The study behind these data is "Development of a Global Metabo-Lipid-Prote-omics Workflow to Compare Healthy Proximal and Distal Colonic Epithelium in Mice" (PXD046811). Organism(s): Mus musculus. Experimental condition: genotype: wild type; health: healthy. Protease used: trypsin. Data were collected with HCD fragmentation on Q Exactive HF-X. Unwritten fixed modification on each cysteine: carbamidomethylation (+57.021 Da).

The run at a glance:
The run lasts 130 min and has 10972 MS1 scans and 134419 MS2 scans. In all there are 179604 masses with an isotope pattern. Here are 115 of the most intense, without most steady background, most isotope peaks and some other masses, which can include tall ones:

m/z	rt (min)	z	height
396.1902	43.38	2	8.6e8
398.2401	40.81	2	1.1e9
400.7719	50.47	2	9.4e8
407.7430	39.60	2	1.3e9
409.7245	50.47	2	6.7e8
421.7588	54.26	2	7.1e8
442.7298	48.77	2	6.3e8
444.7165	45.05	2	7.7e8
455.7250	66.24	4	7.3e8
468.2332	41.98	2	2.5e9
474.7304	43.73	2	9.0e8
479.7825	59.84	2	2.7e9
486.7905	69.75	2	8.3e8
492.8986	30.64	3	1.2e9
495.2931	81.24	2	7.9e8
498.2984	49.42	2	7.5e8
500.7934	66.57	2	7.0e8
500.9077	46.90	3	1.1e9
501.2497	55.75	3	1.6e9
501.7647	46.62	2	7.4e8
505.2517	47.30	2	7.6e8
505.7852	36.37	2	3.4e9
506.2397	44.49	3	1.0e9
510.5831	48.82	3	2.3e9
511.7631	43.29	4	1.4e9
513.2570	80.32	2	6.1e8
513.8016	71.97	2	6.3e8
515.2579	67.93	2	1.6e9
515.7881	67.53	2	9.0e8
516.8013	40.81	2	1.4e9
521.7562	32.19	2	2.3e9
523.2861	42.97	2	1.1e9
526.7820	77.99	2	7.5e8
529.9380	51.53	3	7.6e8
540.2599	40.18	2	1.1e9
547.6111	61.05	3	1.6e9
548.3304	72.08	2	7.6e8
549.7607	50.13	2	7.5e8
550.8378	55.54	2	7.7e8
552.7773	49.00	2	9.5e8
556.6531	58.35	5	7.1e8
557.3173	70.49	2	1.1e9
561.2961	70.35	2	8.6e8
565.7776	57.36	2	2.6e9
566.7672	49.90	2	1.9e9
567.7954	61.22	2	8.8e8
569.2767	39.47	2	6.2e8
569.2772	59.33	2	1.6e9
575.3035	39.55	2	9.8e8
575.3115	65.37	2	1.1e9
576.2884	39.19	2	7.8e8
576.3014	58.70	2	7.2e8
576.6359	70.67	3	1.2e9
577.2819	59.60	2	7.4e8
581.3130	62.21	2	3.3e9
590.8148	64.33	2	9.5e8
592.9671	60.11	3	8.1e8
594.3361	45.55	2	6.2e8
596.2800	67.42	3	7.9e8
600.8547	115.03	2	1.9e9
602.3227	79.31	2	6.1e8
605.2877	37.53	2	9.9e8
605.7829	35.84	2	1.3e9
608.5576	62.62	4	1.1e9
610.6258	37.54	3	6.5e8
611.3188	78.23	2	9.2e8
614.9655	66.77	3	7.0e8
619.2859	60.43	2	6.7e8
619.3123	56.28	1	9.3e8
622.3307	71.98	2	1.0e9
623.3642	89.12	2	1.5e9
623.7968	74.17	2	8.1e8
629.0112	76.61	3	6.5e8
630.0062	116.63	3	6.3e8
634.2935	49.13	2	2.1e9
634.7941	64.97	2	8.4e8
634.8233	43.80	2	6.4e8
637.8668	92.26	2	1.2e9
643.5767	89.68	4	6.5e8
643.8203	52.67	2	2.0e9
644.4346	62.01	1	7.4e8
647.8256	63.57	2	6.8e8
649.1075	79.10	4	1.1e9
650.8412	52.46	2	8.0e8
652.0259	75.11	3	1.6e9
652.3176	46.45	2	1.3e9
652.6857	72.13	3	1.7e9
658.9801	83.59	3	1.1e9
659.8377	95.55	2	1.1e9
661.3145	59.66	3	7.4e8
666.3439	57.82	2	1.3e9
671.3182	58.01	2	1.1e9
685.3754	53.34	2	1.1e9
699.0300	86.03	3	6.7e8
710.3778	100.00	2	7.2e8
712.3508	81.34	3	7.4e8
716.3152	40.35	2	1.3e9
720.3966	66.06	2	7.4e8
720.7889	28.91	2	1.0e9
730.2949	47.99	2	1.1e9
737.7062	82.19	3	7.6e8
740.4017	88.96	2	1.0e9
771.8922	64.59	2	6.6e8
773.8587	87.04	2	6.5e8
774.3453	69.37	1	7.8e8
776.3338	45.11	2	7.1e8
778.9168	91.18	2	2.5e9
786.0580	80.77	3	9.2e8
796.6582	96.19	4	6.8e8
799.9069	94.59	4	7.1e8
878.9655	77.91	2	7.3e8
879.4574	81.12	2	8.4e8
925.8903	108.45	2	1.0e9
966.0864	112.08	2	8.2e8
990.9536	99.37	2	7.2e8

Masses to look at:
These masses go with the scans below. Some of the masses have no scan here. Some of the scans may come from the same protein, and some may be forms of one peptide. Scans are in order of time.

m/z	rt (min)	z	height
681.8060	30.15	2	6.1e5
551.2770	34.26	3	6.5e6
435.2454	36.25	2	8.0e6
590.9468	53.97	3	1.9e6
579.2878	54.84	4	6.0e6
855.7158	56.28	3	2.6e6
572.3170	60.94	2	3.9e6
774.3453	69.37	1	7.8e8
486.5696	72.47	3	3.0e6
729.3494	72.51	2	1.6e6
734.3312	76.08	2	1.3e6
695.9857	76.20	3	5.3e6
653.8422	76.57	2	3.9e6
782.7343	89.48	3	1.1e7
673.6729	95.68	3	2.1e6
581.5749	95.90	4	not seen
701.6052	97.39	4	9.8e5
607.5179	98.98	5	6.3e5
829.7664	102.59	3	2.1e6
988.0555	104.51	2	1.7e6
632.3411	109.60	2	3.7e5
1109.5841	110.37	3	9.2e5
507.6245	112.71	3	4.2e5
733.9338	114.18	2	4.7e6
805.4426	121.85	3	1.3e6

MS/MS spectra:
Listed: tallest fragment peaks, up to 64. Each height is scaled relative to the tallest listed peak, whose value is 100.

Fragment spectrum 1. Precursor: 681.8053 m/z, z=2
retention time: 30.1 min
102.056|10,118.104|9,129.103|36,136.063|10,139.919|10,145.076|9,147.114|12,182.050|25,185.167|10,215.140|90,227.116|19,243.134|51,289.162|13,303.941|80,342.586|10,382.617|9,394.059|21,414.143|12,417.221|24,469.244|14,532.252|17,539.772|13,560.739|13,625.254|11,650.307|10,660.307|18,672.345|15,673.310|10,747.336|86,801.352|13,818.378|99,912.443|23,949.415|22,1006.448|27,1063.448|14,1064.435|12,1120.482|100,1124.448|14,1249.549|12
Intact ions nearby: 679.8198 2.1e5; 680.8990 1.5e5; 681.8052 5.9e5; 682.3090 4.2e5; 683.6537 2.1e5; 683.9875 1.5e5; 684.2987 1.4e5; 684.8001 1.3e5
Candidate: LEGGGMASQDQGGR
Probability correct: 0.99
Fragment matches:
* 102.056 = Imm-E
* 215.140 = a2
* 243.134 = b2
* 289.162 = y3
* 417.221 = y4
* 532.252 = y5
* 560.739 = y12 2+
* 660.307 = y6
* 747.336 = y7
* 801.352 = y8-NH3
* 818.378 = y8
* 949.415 = y9
* 1006.448 = y10
* 1063.448 = y11
* 1120.482 = y12

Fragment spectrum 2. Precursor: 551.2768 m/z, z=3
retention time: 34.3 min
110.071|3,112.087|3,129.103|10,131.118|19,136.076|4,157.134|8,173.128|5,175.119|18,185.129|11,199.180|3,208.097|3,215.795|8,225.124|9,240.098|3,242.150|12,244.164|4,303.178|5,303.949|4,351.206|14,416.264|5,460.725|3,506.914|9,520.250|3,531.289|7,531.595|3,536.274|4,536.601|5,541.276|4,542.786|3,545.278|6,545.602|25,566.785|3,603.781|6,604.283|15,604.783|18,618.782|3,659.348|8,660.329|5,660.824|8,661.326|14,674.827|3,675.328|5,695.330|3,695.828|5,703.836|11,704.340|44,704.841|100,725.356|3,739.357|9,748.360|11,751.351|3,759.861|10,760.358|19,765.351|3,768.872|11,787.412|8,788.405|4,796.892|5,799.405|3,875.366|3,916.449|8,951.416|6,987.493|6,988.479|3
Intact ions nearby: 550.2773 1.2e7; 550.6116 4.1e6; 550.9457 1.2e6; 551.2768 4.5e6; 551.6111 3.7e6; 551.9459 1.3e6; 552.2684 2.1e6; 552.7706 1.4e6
Candidate: RFSEGTSADREIQR
Probability correct: 0.99
Fragment matches:
* 112.087 = Imm-R-NH3
* 175.119 = y1
* 303.178 = y2
* 351.206 = y5 2+
* 416.264 = y3
* 520.250 = b4
* 545.278 = prec-H2O 3+
* 545.602 = prec-NH3 3+
* 566.785 = y10 2+
* 618.782 = b11 2+
* 674.827 = y12 2+
* 675.328 = b12 2+
* 739.357 = b13 2+
* 748.360 = y13 2+
* 765.351 = b7
* 799.405 = y6-NH3
* 951.416 = b9

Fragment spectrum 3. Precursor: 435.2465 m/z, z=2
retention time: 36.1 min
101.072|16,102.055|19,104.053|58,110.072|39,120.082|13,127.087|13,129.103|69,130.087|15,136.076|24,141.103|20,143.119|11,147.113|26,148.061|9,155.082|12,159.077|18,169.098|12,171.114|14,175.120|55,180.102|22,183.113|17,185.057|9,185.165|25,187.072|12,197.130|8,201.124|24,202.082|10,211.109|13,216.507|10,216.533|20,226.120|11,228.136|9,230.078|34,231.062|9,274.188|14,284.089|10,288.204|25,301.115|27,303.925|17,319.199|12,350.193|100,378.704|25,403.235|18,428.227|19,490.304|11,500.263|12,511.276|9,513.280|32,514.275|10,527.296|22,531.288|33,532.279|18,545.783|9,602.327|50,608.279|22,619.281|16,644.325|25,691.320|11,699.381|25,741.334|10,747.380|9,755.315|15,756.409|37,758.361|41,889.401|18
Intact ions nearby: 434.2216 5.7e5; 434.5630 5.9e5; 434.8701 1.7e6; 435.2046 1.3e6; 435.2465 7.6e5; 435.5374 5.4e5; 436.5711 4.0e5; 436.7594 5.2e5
Candidate: LGPAQEVR
Probability correct: 0.99
Fragment matches:
* 101.072 = Imm-Q
* 102.055 = Imm-E
* 143.119 = a2
* 171.114 = b2
* 175.120 = y1
* 226.120 = internal GPA
* 274.188 = y2
* 350.193 = y6 2+
* 378.704 = y7 2+
* 403.235 = y3
* 513.280 = y4-H2O
* 531.288 = y4
* 602.327 = y5
* 699.381 = y6
* 756.409 = y7

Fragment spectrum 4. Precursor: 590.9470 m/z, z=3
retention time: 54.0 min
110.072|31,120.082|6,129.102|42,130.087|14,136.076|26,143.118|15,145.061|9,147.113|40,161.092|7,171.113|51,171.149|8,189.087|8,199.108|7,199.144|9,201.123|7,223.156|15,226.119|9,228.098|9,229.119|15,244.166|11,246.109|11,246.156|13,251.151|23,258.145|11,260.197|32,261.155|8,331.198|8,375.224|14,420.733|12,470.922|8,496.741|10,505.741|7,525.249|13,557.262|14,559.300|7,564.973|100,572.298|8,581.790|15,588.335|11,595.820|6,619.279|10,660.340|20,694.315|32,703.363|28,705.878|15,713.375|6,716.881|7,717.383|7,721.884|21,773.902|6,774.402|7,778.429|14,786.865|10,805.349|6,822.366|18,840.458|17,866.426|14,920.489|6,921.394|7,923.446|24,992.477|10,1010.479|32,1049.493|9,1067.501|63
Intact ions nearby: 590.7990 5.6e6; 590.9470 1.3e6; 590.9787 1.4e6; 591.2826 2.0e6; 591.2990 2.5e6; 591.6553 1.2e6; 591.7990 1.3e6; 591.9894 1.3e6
Candidate: TPSVESHALTEPMEDK
Probability correct: 0.60
Fragment matches:
* 110.072 = Imm-H
* 129.102 = y1-H2O
* 130.087 = y1-NH3
* 147.113 = y1
* 171.113 = a2
* 199.108 = b2
* 258.145 = a3
* 557.262 = y15 3+
* 619.279 = y5
* 786.865 = y14 2+
Likely also present: IGSGYDNVDIK [z=2] - y2 260.197, y3 375.224, y5 588.335, y6 703.363, y7 866.426, b9 921.394, y8 923.446, y9 1010.479, y10 1067.501

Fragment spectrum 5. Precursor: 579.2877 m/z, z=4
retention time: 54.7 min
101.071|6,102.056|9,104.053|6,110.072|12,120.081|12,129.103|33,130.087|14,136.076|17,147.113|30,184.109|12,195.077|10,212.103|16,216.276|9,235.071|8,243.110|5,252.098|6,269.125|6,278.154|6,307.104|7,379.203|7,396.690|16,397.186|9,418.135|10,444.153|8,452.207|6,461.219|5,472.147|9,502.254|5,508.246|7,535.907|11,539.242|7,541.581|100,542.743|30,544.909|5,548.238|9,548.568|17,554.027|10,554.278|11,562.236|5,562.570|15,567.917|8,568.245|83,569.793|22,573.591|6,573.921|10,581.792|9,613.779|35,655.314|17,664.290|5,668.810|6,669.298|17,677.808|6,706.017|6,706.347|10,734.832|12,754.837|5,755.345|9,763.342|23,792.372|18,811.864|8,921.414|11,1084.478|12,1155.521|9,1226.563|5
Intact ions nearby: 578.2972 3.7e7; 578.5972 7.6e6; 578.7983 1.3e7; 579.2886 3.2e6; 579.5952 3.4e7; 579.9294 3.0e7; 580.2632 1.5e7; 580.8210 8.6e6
Candidate: TPSVESHALTEPMEDKNISTK
Probability correct: 0.60
Fragment matches:
* 102.056 = Imm-E
* 104.053 = Imm-M
* 110.072 = Imm-H
* 129.103 = y1-H2O
* 130.087 = y1-NH3
* 147.113 = y1
* 554.027 = y20 4+
* 554.278 = y20 4+ isotope
* 581.792 = y10 2+
* 706.017 = y19 3+
* 706.347 = y19 3+ isotope
* 755.345 = b14 2+
Likely also present: NPGNQAAYEHFETMK [z=3] - b2 212.103, b3 269.125, y2 278.154, y3 379.203, y4 508.246, y5 655.314, y6 792.372, y7 921.414, y8 1084.478, y9 1155.521

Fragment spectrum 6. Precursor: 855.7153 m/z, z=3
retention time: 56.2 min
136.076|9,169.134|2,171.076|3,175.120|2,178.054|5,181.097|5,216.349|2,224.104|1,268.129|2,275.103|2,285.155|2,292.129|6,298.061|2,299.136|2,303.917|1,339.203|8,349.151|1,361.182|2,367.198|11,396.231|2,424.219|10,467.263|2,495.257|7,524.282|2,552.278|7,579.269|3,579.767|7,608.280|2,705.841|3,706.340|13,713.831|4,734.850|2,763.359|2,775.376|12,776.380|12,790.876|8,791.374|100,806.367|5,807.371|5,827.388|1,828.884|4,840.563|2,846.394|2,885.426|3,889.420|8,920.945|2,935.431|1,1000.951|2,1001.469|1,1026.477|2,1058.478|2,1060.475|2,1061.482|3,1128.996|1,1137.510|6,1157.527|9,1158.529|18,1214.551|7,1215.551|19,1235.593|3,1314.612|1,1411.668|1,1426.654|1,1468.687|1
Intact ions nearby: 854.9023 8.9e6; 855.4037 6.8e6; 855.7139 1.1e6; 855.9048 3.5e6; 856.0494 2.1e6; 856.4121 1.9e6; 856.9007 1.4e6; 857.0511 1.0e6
Candidate: YQGTDCALMVSANQHPATTCSPR
Probability correct: 0.99
Fragment matches:
* 136.076 = Imm-Y
* 175.120 = y1
* 275.103 = b2-NH3
* 292.129 = b2
* 349.151 = b3
* 713.831 = y13 2+
* 763.359 = y14 2+
* 828.884 = y15 2+
* 885.426 = y16 2+
* 889.420 = y8
* 920.945 = y17 2+
* 1000.951 = y18 2+
* 1026.477 = y9
* 1058.478 = y19 2+
* 1128.996 = y21-NH3 2+
* 1137.510 = y21 2+
* 1426.654 = y13

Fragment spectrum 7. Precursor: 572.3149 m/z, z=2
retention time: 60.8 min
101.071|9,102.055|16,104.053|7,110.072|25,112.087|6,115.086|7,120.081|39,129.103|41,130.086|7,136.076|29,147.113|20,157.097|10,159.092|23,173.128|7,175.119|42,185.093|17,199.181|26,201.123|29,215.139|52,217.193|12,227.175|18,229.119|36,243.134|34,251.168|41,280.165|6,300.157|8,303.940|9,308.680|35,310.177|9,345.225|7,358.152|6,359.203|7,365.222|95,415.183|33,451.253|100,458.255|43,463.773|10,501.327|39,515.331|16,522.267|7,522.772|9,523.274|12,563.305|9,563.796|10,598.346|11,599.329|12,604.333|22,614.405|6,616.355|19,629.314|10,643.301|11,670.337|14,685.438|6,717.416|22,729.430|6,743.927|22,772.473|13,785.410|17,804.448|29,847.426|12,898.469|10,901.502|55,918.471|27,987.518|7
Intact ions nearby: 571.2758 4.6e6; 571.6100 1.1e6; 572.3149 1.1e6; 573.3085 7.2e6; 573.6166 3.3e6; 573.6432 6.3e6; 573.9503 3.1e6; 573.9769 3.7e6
Candidate: LEPSLSIQEK
Probability correct: 0.99
Fragment matches:
* 101.071 = Imm-Q
* 102.055 = Imm-E
* 129.103 = y1-H2O
* 130.086 = y1-NH3
* 147.113 = y1
* 215.139 = a2
* 243.134 = b2
* 451.253 = y8 2+
* 604.333 = y5
* 717.416 = y6
* 804.448 = y7
* 901.502 = y8

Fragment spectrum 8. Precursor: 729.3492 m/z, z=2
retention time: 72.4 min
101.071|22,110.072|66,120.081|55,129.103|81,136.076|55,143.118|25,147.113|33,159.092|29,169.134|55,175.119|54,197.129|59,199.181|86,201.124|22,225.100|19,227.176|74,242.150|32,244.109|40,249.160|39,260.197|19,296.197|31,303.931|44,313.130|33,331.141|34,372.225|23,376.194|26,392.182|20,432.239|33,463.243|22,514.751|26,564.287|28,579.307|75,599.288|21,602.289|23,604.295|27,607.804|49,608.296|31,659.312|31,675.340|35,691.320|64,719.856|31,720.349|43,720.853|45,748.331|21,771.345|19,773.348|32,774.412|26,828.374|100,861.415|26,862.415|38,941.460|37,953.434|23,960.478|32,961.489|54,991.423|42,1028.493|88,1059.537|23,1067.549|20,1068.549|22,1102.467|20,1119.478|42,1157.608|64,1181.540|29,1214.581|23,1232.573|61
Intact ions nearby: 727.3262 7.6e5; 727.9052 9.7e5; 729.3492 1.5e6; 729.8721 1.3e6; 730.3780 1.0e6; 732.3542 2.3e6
Candidate: GWSVSLHSGDAWR
Probability correct: 0.99
Fragment matches:
* 110.072 = Imm-H
* 159.092 = Imm-W
* 175.119 = y1
* 244.109 = b2
* 313.130 = b3-H2O
* 331.141 = b3
* 432.239 = y3
* 514.751 = y9 2+
* 564.287 = y10 2+
* 599.288 = y11-NH3 2+
* 604.295 = y5
* 607.804 = y11 2+
* 691.320 = y6
* 720.349 = prec-H2O 2+
* 720.853 = prec-H2O 2+ isotope
* 828.374 = y7
* 941.460 = y8
* 1028.493 = y9
* 1214.581 = y11

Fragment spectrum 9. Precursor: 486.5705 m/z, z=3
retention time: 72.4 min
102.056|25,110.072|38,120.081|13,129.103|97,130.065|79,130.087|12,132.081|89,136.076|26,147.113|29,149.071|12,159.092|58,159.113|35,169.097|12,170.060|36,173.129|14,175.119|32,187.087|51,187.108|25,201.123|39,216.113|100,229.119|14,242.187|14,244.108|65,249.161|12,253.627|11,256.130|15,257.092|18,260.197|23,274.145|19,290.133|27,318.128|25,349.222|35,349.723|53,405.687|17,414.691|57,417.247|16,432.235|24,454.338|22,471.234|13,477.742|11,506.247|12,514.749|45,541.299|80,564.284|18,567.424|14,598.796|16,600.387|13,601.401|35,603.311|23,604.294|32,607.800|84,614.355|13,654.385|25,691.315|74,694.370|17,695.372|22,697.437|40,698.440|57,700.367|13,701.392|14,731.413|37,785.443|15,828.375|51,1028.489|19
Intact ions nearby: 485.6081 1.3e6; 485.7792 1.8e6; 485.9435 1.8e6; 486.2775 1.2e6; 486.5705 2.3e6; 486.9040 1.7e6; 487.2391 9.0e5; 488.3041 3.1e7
The same neutral mass as scan 8, at another charge and at about the same time. Recurring here: scan 8's y1, y3, y6, y7, y9, y9 2+, y10 2+ and y11 2+.
Candidate: GWSVSLHSGDAWR
Probability correct: 0.99
Fragment matches:
* 110.072 = Imm-H
* 159.092 = Imm-W
* 175.119 = y1
* 216.113 = a2
* 244.108 = b2
* 405.687 = y7-H2O 2+
* 414.691 = y7 2+
* 432.235 = y3
* 471.234 = y8 2+
* 514.749 = y9 2+
* 564.284 = y10 2+
* 598.796 = y11-H2O 2+
* 607.800 = y11 2+
* 691.315 = y6
* 828.375 = y7
* 1028.489 = y9

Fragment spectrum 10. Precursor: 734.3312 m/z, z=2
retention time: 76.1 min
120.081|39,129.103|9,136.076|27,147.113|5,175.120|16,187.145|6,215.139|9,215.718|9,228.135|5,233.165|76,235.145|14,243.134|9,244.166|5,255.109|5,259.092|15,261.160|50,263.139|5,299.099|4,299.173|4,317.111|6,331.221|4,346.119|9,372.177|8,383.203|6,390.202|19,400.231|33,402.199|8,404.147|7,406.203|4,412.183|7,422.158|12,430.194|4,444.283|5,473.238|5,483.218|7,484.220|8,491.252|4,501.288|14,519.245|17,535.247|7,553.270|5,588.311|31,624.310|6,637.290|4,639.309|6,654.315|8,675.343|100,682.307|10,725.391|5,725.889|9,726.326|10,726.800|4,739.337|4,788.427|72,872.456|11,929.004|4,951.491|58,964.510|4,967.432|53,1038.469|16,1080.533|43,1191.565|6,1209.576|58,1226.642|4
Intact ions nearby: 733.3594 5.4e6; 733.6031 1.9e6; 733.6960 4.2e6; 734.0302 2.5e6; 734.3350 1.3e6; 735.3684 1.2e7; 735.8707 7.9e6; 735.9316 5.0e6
Candidate: SDGGLAPMDAFSGSR
Probability correct: 0.99
Fragment matches:
* 120.081 = Imm-F
* 175.120 = y1
* 299.099 = b4-H2O
* 317.111 = b4
* 402.199 = a5
* 406.203 = y4
* 412.183 = b5-H2O
* 430.194 = b5
* 483.218 = b6-H2O
* 484.220 = y9 2+
* 553.270 = y5
* 624.310 = y6
* 682.307 = y14-NH3 2+
* 739.337 = y7
* 967.432 = y9
* 1038.469 = y10

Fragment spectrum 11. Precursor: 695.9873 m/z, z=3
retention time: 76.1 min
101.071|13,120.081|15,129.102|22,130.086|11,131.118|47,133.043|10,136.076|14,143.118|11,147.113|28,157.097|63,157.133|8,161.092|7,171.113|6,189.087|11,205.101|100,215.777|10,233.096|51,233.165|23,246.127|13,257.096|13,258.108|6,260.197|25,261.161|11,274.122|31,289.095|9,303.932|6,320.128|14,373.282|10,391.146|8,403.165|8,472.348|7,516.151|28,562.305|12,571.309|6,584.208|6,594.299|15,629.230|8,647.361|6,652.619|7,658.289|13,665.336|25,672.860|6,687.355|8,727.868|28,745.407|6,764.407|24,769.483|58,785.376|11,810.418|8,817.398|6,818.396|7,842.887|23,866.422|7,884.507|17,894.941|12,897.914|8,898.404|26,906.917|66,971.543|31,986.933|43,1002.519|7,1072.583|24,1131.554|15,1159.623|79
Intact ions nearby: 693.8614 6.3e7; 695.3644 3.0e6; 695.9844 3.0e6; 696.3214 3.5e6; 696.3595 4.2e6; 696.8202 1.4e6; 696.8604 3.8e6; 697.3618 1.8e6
Candidate: LCQDDLRDEMYCQVIK
Probability correct: 0.99
Fragment matches:
* 101.071 = Imm-Q
* 129.102 = y1-H2O
* 130.086 = y1-NH3
* 133.043 = Imm-C(cam)
* 136.076 = Imm-Y
* 147.113 = y1
* 246.127 = a2
* 260.197 = y2
* 274.122 = b2
* 647.361 = y5
* 658.289 = y15 3+
* 727.868 = y11 2+
* 785.376 = y12 2+
* 810.418 = y6
* 842.887 = y13 2+
* 897.914 = y14-H2O 2+
* 898.404 = y14-NH3 2+
* 906.917 = y14 2+
* 986.933 = y15 2+
Likely also present: TMSTSDPAEVLIK [z=2] - b2 233.096, b3 320.128, y3 373.282, y4 472.348, y7 769.483, y8 884.507, y9 971.543, y10 1072.583, y11 1159.623

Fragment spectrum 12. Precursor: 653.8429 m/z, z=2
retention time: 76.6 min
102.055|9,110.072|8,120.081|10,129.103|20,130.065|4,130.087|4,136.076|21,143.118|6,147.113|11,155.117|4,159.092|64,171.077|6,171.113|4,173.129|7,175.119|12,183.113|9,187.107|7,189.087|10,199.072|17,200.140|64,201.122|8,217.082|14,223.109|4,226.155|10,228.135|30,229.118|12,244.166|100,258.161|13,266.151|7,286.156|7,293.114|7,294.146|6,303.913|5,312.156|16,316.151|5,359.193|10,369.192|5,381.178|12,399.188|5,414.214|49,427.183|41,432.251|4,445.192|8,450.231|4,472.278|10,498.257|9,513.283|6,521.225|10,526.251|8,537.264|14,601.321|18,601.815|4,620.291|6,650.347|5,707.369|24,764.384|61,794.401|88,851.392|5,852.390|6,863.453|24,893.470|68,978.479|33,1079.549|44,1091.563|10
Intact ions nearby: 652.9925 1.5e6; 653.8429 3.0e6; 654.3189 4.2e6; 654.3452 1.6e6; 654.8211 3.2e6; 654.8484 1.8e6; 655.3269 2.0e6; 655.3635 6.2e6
Candidate: NLWVSGLSSSTR
Probability correct: 0.99
Fragment matches:
* 143.118 = internal GL-CO
* 159.092 = Imm-W
* 171.077 = internal ST-H2O
* 171.113 = internal GL
* 173.129 = internal LS-CO
* 175.119 = y1
* 183.113 = internal LS-H2O
* 187.107 = internal VS
* 189.087 = internal ST
* 200.140 = a2
* 201.122 = internal LS
* 228.135 = b2
* 258.161 = internal WV-CO
* 286.156 = internal WV
* 414.214 = b3
* 450.231 = y4
* 513.283 = b4
* 537.264 = y5
* 650.347 = y6
* 707.369 = y7
* 794.401 = y8
* 893.470 = y9
* 1079.549 = y10
Likely also present: ESLDVYELDPK [z=2] - y1 147.113, b2 217.082, y2 244.166, y3 359.193, b4 445.192, y4 472.278, y5 601.321, y6 764.384, y7 863.453, y8 978.479, y9 1091.563

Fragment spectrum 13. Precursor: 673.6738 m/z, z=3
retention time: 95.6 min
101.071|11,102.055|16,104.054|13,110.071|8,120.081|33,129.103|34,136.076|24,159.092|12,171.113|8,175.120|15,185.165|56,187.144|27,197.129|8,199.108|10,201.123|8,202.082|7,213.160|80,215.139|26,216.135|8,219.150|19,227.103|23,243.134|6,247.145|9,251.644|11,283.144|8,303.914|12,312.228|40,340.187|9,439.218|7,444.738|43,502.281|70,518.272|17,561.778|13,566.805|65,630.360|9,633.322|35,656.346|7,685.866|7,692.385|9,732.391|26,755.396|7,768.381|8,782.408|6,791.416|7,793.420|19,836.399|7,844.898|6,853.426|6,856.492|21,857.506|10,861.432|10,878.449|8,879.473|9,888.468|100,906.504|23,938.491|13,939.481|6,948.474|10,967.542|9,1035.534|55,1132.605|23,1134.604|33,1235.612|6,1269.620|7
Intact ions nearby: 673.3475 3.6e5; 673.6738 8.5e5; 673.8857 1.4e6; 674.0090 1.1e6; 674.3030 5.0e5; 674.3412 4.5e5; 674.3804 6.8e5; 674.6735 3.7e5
Candidate: ELGFTHVSLSSEVMPMVR
Probability correct: 0.90
Fragment matches:
* 102.055 = a1
* 104.054 = Imm-M
* 110.071 = Imm-H
* 120.081 = Imm-F
* 175.120 = y1
* 215.139 = a2
* 243.134 = b2
* 251.644 = y4 2+
* 502.281 = y4
* 633.322 = y5
* 732.391 = y6
* 853.426 = b8-H2O
* 861.432 = y7
* 948.474 = y8
* 1235.612 = y11
* 1269.620 = b12-H2O
Likely also present: TLPELYELVNR [z=2] - y5 630.360, y6 793.420, y7 906.504, y9 1132.605

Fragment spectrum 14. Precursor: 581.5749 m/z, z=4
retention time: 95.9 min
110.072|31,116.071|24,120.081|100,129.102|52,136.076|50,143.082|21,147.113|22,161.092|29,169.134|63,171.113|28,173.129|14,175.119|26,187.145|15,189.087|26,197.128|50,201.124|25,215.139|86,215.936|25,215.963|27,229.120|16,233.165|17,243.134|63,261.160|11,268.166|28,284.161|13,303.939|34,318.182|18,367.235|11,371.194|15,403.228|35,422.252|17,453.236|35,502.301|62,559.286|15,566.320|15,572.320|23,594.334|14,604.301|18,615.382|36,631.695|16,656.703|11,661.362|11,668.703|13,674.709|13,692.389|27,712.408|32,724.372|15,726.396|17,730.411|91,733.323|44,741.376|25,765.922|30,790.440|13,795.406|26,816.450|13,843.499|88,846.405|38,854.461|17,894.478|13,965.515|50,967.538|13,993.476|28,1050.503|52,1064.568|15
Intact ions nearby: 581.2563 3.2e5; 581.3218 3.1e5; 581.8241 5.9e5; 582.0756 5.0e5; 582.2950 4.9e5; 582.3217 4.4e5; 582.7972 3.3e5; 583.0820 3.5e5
Candidate: STLELSLKNEQLILHTAWAR
Probability correct: 0.90
Fragment matches:
* 110.072 = Imm-H
* 161.092 = a2
* 175.119 = y1
* 189.087 = b2
* 284.161 = b3-H2O
* 371.194 = y6 2+
* 631.695 = y16 3+
* 674.709 = y17 3+
* 712.408 = y18 3+
* 726.396 = y12 2+
* 741.376 = y6
* 790.440 = y13 2+
* 854.461 = y7
* 967.538 = y8

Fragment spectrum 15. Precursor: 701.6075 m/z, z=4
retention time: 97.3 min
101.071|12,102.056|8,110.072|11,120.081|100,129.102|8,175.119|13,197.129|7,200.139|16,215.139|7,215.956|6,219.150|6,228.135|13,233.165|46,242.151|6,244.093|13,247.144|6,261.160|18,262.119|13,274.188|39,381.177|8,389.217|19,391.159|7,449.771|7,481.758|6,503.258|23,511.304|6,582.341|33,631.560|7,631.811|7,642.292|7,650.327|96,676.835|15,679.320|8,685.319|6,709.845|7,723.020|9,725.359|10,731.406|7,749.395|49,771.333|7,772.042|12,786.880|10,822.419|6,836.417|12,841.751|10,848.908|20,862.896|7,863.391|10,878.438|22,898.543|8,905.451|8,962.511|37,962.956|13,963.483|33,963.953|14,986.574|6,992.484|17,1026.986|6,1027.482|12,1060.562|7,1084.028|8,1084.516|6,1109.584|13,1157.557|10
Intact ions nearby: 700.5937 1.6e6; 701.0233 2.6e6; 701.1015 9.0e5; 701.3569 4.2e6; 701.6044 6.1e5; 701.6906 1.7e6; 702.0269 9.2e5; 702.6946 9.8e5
Candidate: unidentified

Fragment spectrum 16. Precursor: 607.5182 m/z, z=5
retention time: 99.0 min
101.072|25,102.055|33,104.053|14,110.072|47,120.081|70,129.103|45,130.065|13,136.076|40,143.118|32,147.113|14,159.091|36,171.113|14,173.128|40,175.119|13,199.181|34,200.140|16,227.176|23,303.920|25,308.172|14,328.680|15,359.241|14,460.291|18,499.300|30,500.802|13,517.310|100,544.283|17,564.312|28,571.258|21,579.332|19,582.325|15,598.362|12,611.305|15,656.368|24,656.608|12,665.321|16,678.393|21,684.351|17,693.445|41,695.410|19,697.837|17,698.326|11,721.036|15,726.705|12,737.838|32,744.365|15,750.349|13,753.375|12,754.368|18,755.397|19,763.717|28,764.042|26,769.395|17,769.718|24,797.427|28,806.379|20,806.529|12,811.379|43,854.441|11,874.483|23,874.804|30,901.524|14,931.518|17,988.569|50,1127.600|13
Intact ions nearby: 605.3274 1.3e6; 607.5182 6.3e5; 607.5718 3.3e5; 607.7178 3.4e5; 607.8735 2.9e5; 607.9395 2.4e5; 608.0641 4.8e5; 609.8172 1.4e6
Candidate: GIHSLAVVLMHSYTWAQHEQQVGTLAR picked at isotope +1
Probability correct: 0.85
Fragment matches:
* 101.072 = Imm-Q
* 102.055 = Imm-E
* 104.053 = Imm-M
* 110.072 = Imm-H
* 136.076 = Imm-Y
* 143.118 = a2
* 159.091 = Imm-W
* 171.113 = b2
* 175.119 = y1
* 308.172 = b3
* 359.241 = y3
* 460.291 = y4
* 499.300 = y5-H2O
* 517.310 = y5
* 579.332 = b6
* 598.362 = y6-H2O
* 678.393 = b7
* 721.036 = b19 3+
* 753.375 = y13-H2O 2+
* 755.397 = b14 2+
* 763.717 = b20 3+

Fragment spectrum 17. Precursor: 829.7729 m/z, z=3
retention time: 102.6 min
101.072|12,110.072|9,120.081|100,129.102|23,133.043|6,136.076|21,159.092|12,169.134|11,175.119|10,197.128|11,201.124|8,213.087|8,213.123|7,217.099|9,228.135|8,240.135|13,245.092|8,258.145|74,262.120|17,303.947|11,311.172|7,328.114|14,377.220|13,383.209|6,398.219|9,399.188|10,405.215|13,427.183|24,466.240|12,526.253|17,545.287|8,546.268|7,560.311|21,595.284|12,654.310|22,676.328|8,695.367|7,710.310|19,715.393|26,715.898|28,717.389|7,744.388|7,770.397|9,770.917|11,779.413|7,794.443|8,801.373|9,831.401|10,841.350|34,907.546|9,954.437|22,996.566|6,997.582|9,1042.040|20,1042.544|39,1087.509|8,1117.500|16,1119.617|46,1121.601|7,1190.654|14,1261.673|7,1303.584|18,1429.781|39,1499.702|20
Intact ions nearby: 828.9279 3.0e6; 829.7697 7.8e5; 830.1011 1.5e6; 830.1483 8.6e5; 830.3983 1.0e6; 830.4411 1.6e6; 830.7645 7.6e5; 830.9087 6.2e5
Candidate: SGLFPDDVVQPAAAPDLSFSLGKR
Probability correct: 0.90
Fragment matches:
* 101.072 = Imm-Q
* 120.081 = Imm-F
* 175.119 = y1
* 201.124 = internal LS
* 213.087 = internal PD
* 228.135 = internal VQ
* 240.135 = b3-H2O
* 258.145 = b3
* 311.172 = internal PAAA
* 328.114 = internal PDD
* 377.220 = a4
* 405.215 = b4
* 427.183 = internal PDDV
* 526.253 = internal PDDVV
* 560.311 = y10 2+
* 654.310 = internal PDDVVQ
* 715.393 = y14 2+
* 715.898 = y14 2+ isotope
* 770.917 = y15-NH3 2+
* 779.413 = y15 2+
* 794.443 = y7
* 831.401 = b8
* 907.546 = y8
* 1042.040 = y20 2+
* 1042.544 = y20 2+ isotope
* 1119.617 = y10
* 1190.654 = y11
* 1261.673 = y12
* 1429.781 = y14
Likely also present: FNQTYQLAHGTAEEKVPVWYIMDEFGSR [z=4] - b2 262.120, y4 466.240, y5 595.284, y6 710.310, y7 841.350, y8 954.437, y9 1117.500, y10 1303.584, y12 1499.702

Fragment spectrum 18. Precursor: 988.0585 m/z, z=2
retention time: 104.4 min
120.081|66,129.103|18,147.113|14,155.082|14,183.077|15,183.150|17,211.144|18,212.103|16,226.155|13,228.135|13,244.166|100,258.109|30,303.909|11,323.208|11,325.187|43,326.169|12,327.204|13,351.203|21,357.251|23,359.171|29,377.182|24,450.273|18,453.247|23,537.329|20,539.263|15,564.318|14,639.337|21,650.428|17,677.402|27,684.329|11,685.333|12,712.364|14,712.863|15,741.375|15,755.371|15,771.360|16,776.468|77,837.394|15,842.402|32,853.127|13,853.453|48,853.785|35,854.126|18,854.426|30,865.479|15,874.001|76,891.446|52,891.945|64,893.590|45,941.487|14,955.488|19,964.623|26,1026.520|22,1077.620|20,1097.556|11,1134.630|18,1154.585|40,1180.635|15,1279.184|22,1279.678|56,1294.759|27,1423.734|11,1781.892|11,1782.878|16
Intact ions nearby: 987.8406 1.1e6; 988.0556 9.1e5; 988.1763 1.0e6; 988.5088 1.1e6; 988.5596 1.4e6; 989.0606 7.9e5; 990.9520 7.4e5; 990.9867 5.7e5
Candidate: DIPLNQGCLAPVQVIIPK
Probability correct: 0.90
Fragment matches:
* 129.103 = y1-H2O
* 147.113 = y1
* 226.155 = y2-H2O
* 244.166 = y2
* 325.187 = internal PLN
* 326.169 = b3
* 327.204 = internal VQV
* 357.251 = y3
* 453.247 = internal PLNQ
* 650.428 = internal PVQVII
* 874.001 = y16 2+
* 893.590 = y8
* 964.623 = y9
* 1294.759 = y12

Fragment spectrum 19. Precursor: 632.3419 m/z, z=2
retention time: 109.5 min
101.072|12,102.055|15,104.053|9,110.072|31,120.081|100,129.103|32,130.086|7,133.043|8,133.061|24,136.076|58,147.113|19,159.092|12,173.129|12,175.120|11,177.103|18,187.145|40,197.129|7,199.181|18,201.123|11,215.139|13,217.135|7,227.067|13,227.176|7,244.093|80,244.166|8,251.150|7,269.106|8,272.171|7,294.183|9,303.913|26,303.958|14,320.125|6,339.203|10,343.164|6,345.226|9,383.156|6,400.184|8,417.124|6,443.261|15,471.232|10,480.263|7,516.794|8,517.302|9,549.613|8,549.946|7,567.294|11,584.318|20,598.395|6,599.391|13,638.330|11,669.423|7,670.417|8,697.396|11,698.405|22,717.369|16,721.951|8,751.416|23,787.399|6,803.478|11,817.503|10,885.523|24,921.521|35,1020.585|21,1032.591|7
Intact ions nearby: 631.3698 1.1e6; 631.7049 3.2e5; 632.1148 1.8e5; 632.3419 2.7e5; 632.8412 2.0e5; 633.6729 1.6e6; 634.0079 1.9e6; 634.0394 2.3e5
Candidate: DQVGILASWFK
Probability correct: 0.99
Fragment matches:
* 101.072 = Imm-Q
* 120.081 = Imm-F
* 129.103 = y1-H2O
* 130.086 = y1-NH3
* 147.113 = y1
* 159.092 = Imm-W
* 227.067 = b2-NH3
* 244.093 = b2
* 294.183 = y2
* 343.164 = b3
* 383.156 = b4-NH3
* 400.184 = b4
* 480.263 = y3
* 567.294 = y4
* 638.330 = y5
* 697.396 = b7
* 751.416 = y6
* 921.521 = y8
* 1020.585 = y9

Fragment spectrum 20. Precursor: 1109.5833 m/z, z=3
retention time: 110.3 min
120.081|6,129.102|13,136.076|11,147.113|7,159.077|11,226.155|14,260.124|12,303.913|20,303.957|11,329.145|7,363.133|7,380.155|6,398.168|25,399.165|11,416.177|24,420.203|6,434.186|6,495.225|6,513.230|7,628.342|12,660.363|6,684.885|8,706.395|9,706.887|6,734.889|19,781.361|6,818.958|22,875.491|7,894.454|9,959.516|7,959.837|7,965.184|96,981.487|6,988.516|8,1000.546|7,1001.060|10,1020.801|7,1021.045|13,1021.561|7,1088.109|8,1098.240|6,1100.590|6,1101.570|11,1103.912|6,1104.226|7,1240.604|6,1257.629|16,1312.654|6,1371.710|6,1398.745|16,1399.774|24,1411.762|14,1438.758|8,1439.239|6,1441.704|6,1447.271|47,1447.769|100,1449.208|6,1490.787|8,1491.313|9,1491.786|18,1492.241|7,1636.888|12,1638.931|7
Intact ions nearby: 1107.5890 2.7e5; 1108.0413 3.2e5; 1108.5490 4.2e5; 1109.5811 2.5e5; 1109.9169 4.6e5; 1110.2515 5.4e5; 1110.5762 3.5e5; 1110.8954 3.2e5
Candidate: TGTSSPPSEQELLSYIPKPLQWQVNTANIK
Probability correct: 0.90
Fragment matches:
* 129.102 = y1-H2O
* 136.076 = Imm-Y
* 147.113 = y1
* 159.077 = b2
* 260.124 = b3
* 329.145 = b4-H2O
* 416.177 = b5-H2O
* 434.186 = b5
* 513.230 = b6-H2O
* 660.363 = y6
* 818.958 = y14 2+
* 875.491 = y15 2+
* 1000.546 = y17 2+
* 1103.912 = prec-NH3 3+
* 1398.745 = y24 2+
* 1411.762 = y12
* 1438.758 = y25-NH3 2+
* 1447.271 = y25 2+
* 1447.769 = y25 2+ isotope
* 1490.787 = y26 2+

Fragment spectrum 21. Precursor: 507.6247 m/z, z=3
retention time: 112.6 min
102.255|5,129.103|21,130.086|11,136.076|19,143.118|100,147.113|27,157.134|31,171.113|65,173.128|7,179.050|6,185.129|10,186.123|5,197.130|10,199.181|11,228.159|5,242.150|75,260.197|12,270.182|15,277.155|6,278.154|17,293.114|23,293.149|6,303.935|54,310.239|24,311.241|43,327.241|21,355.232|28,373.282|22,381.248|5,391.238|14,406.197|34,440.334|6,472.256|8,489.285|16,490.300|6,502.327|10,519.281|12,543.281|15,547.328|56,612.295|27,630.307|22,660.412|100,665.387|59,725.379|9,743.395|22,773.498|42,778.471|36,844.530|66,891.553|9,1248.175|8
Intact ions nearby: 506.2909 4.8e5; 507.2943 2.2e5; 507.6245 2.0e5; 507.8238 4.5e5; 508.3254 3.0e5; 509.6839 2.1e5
Candidate: GKDELSLLYELLK
Probability correct: 0.99
Fragment matches:
* 129.103 = y1-H2O
* 130.086 = y1-NH3
* 136.076 = Imm-Y
* 147.113 = y1
* 186.123 = b2
* 260.197 = y2
* 373.282 = y3
* 406.197 = internal LYE
* 502.327 = y4
* 519.281 = internal LLYE
* 543.281 = b5
* 612.295 = b6-H2O
* 630.307 = b6
* 665.387 = y5
* 725.379 = b7-H2O
* 743.395 = b7
* 778.471 = y6
* 891.553 = y7

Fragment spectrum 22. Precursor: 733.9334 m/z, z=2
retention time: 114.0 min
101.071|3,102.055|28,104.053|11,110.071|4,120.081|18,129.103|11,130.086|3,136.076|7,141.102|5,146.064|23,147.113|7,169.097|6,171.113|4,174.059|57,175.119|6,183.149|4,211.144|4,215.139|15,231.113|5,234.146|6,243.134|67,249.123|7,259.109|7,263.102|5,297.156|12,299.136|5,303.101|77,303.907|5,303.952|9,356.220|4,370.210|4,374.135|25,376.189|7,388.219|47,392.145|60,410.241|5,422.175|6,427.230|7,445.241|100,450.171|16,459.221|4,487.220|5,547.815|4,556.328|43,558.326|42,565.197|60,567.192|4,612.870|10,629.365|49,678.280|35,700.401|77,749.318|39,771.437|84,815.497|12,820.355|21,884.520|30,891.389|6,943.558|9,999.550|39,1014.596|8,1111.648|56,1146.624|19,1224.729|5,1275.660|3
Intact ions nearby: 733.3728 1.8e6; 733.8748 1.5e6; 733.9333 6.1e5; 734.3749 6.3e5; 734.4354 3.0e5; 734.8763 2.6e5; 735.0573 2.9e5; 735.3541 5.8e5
Candidate: LEIPAQLATLLER
Probability correct: 0.99
Fragment matches:
* 101.071 = Imm-Q
* 102.055 = Imm-E
* 175.119 = y1
* 215.139 = a2
* 243.134 = b2
* 356.220 = b3
* 547.815 = y10-NH3 2+
* 556.328 = y10 2+
* 612.870 = y11 2+
* 815.497 = y7
* 943.558 = y8
* 1014.596 = y9
* 1111.648 = y10
* 1224.729 = y11

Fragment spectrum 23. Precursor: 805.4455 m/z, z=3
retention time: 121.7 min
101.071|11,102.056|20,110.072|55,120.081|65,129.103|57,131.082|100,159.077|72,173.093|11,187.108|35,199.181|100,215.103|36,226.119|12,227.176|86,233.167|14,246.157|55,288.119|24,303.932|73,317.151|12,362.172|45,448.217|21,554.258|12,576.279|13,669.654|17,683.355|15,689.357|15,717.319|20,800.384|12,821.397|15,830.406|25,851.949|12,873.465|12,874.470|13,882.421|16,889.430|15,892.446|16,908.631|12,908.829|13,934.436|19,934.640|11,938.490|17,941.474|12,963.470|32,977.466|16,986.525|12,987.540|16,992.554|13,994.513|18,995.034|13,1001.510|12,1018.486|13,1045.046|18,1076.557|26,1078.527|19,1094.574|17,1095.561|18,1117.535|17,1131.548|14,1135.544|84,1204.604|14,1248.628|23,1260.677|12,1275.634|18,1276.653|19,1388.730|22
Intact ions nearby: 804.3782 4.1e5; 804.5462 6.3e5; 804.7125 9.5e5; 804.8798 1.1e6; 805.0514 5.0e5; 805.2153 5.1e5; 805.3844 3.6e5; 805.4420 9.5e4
Candidate: LIVSTQAEALLAQLAAFQHFDK
Probability correct: 0.90
Fragment matches:
* 101.071 = Imm-Q
* 102.056 = Imm-E
* 110.072 = Imm-H
* 120.081 = Imm-F
* 129.103 = y1-H2O
* 199.181 = a2
* 227.176 = b2
* 821.397 = y6
* 892.446 = y7
* 963.470 = y8
* 995.034 = b19-NH3 2+
* 1001.510 = y18 2+
* 1045.046 = y19 2+
* 1076.557 = y9
* 1094.574 = y20 2+
* 1204.604 = y10
* 1275.634 = y11
* 1388.730 = y12
Likely also present: DVFLGTFLYEYSR [z=2] - b2 215.103, b3 362.172, y4 554.258, y5 717.319, y6 830.406, y8 1078.527, y9 1135.544, y10 1248.628

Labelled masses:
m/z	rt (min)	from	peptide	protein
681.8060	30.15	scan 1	LEGGGMASQDQGGR	Safb2
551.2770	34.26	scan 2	RFSEGTSADREIQR	Psmc6
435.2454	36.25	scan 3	LGPAQEVR	a variant or close relative of Myo15b
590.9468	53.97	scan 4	TPSVESHALTEPMEDK (uncertain)	Myo15b, if the peptide is right
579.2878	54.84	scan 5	TPSVESHALTEPMEDKNISTK (uncertain)	Myo15b, if the peptide is right
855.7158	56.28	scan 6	YQGTDCALMVSANQHPATTCSPR	Oplah
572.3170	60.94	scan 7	LEPSLSIQEK	Myo15b
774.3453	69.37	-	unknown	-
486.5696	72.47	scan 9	GWSVSLHSGDAWR	Myo15b
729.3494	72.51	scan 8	GWSVSLHSGDAWR	Myo15b
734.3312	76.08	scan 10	SDGGLAPMDAFSGSR	Oplah
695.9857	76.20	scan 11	LCQDDLRDEMYCQVIK	Myo15b
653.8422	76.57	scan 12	NLWVSGLSSSTR	Safb2
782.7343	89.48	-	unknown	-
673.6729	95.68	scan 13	ELGFTHVSLSSEVMPMVR	Oplah
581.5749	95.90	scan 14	STLELSLKNEQLILHTAWAR	Myo15b
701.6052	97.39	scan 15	unknown	-
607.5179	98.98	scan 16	GIHSLAVVLMHSYTWAQHEQQVGTLAR picked at isotope +1	Oplah
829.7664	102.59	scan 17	SGLFPDDVVQPAAAPDLSFSLGKR	Myo15b
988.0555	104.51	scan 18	DIPLNQGCLAPVQVIIPK	Oplah
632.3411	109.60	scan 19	DQVGILASWFK	Samd4b
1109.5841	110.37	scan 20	TGTSSPPSEQELLSYIPKPLQWQVNTANIK	Myo15b
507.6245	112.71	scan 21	GKDELSLLYELLK	Myo15b
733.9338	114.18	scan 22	LEIPAQLATLLER	Myo15b
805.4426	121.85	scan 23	LIVSTQAEALLAQLAAFQHFDK	Myo15b

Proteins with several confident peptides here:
- Scans 1 and 12: 2 peptides of Scaffold attachment factor B2 (Safb2, Q80YR5). These scans cover residues 452-463 and 964-977 of its 991 residues.
- Scans 3, 7, 8, 9, 11, 14, 17, 20, 21, 22 and 23: 10 peptides of Myosin XVB (Myo15b, I7HPW8) or of its close relatives. Scans 4 and 5 may belong here too.
- Scans 6, 10, 13, 16 and 18: 5 peptides of 5-oxoprolinase (Oplah, Q8K010). These scans cover residues 183-227, 270-284, 582-604 and 1046-1063 of its 1288 residues.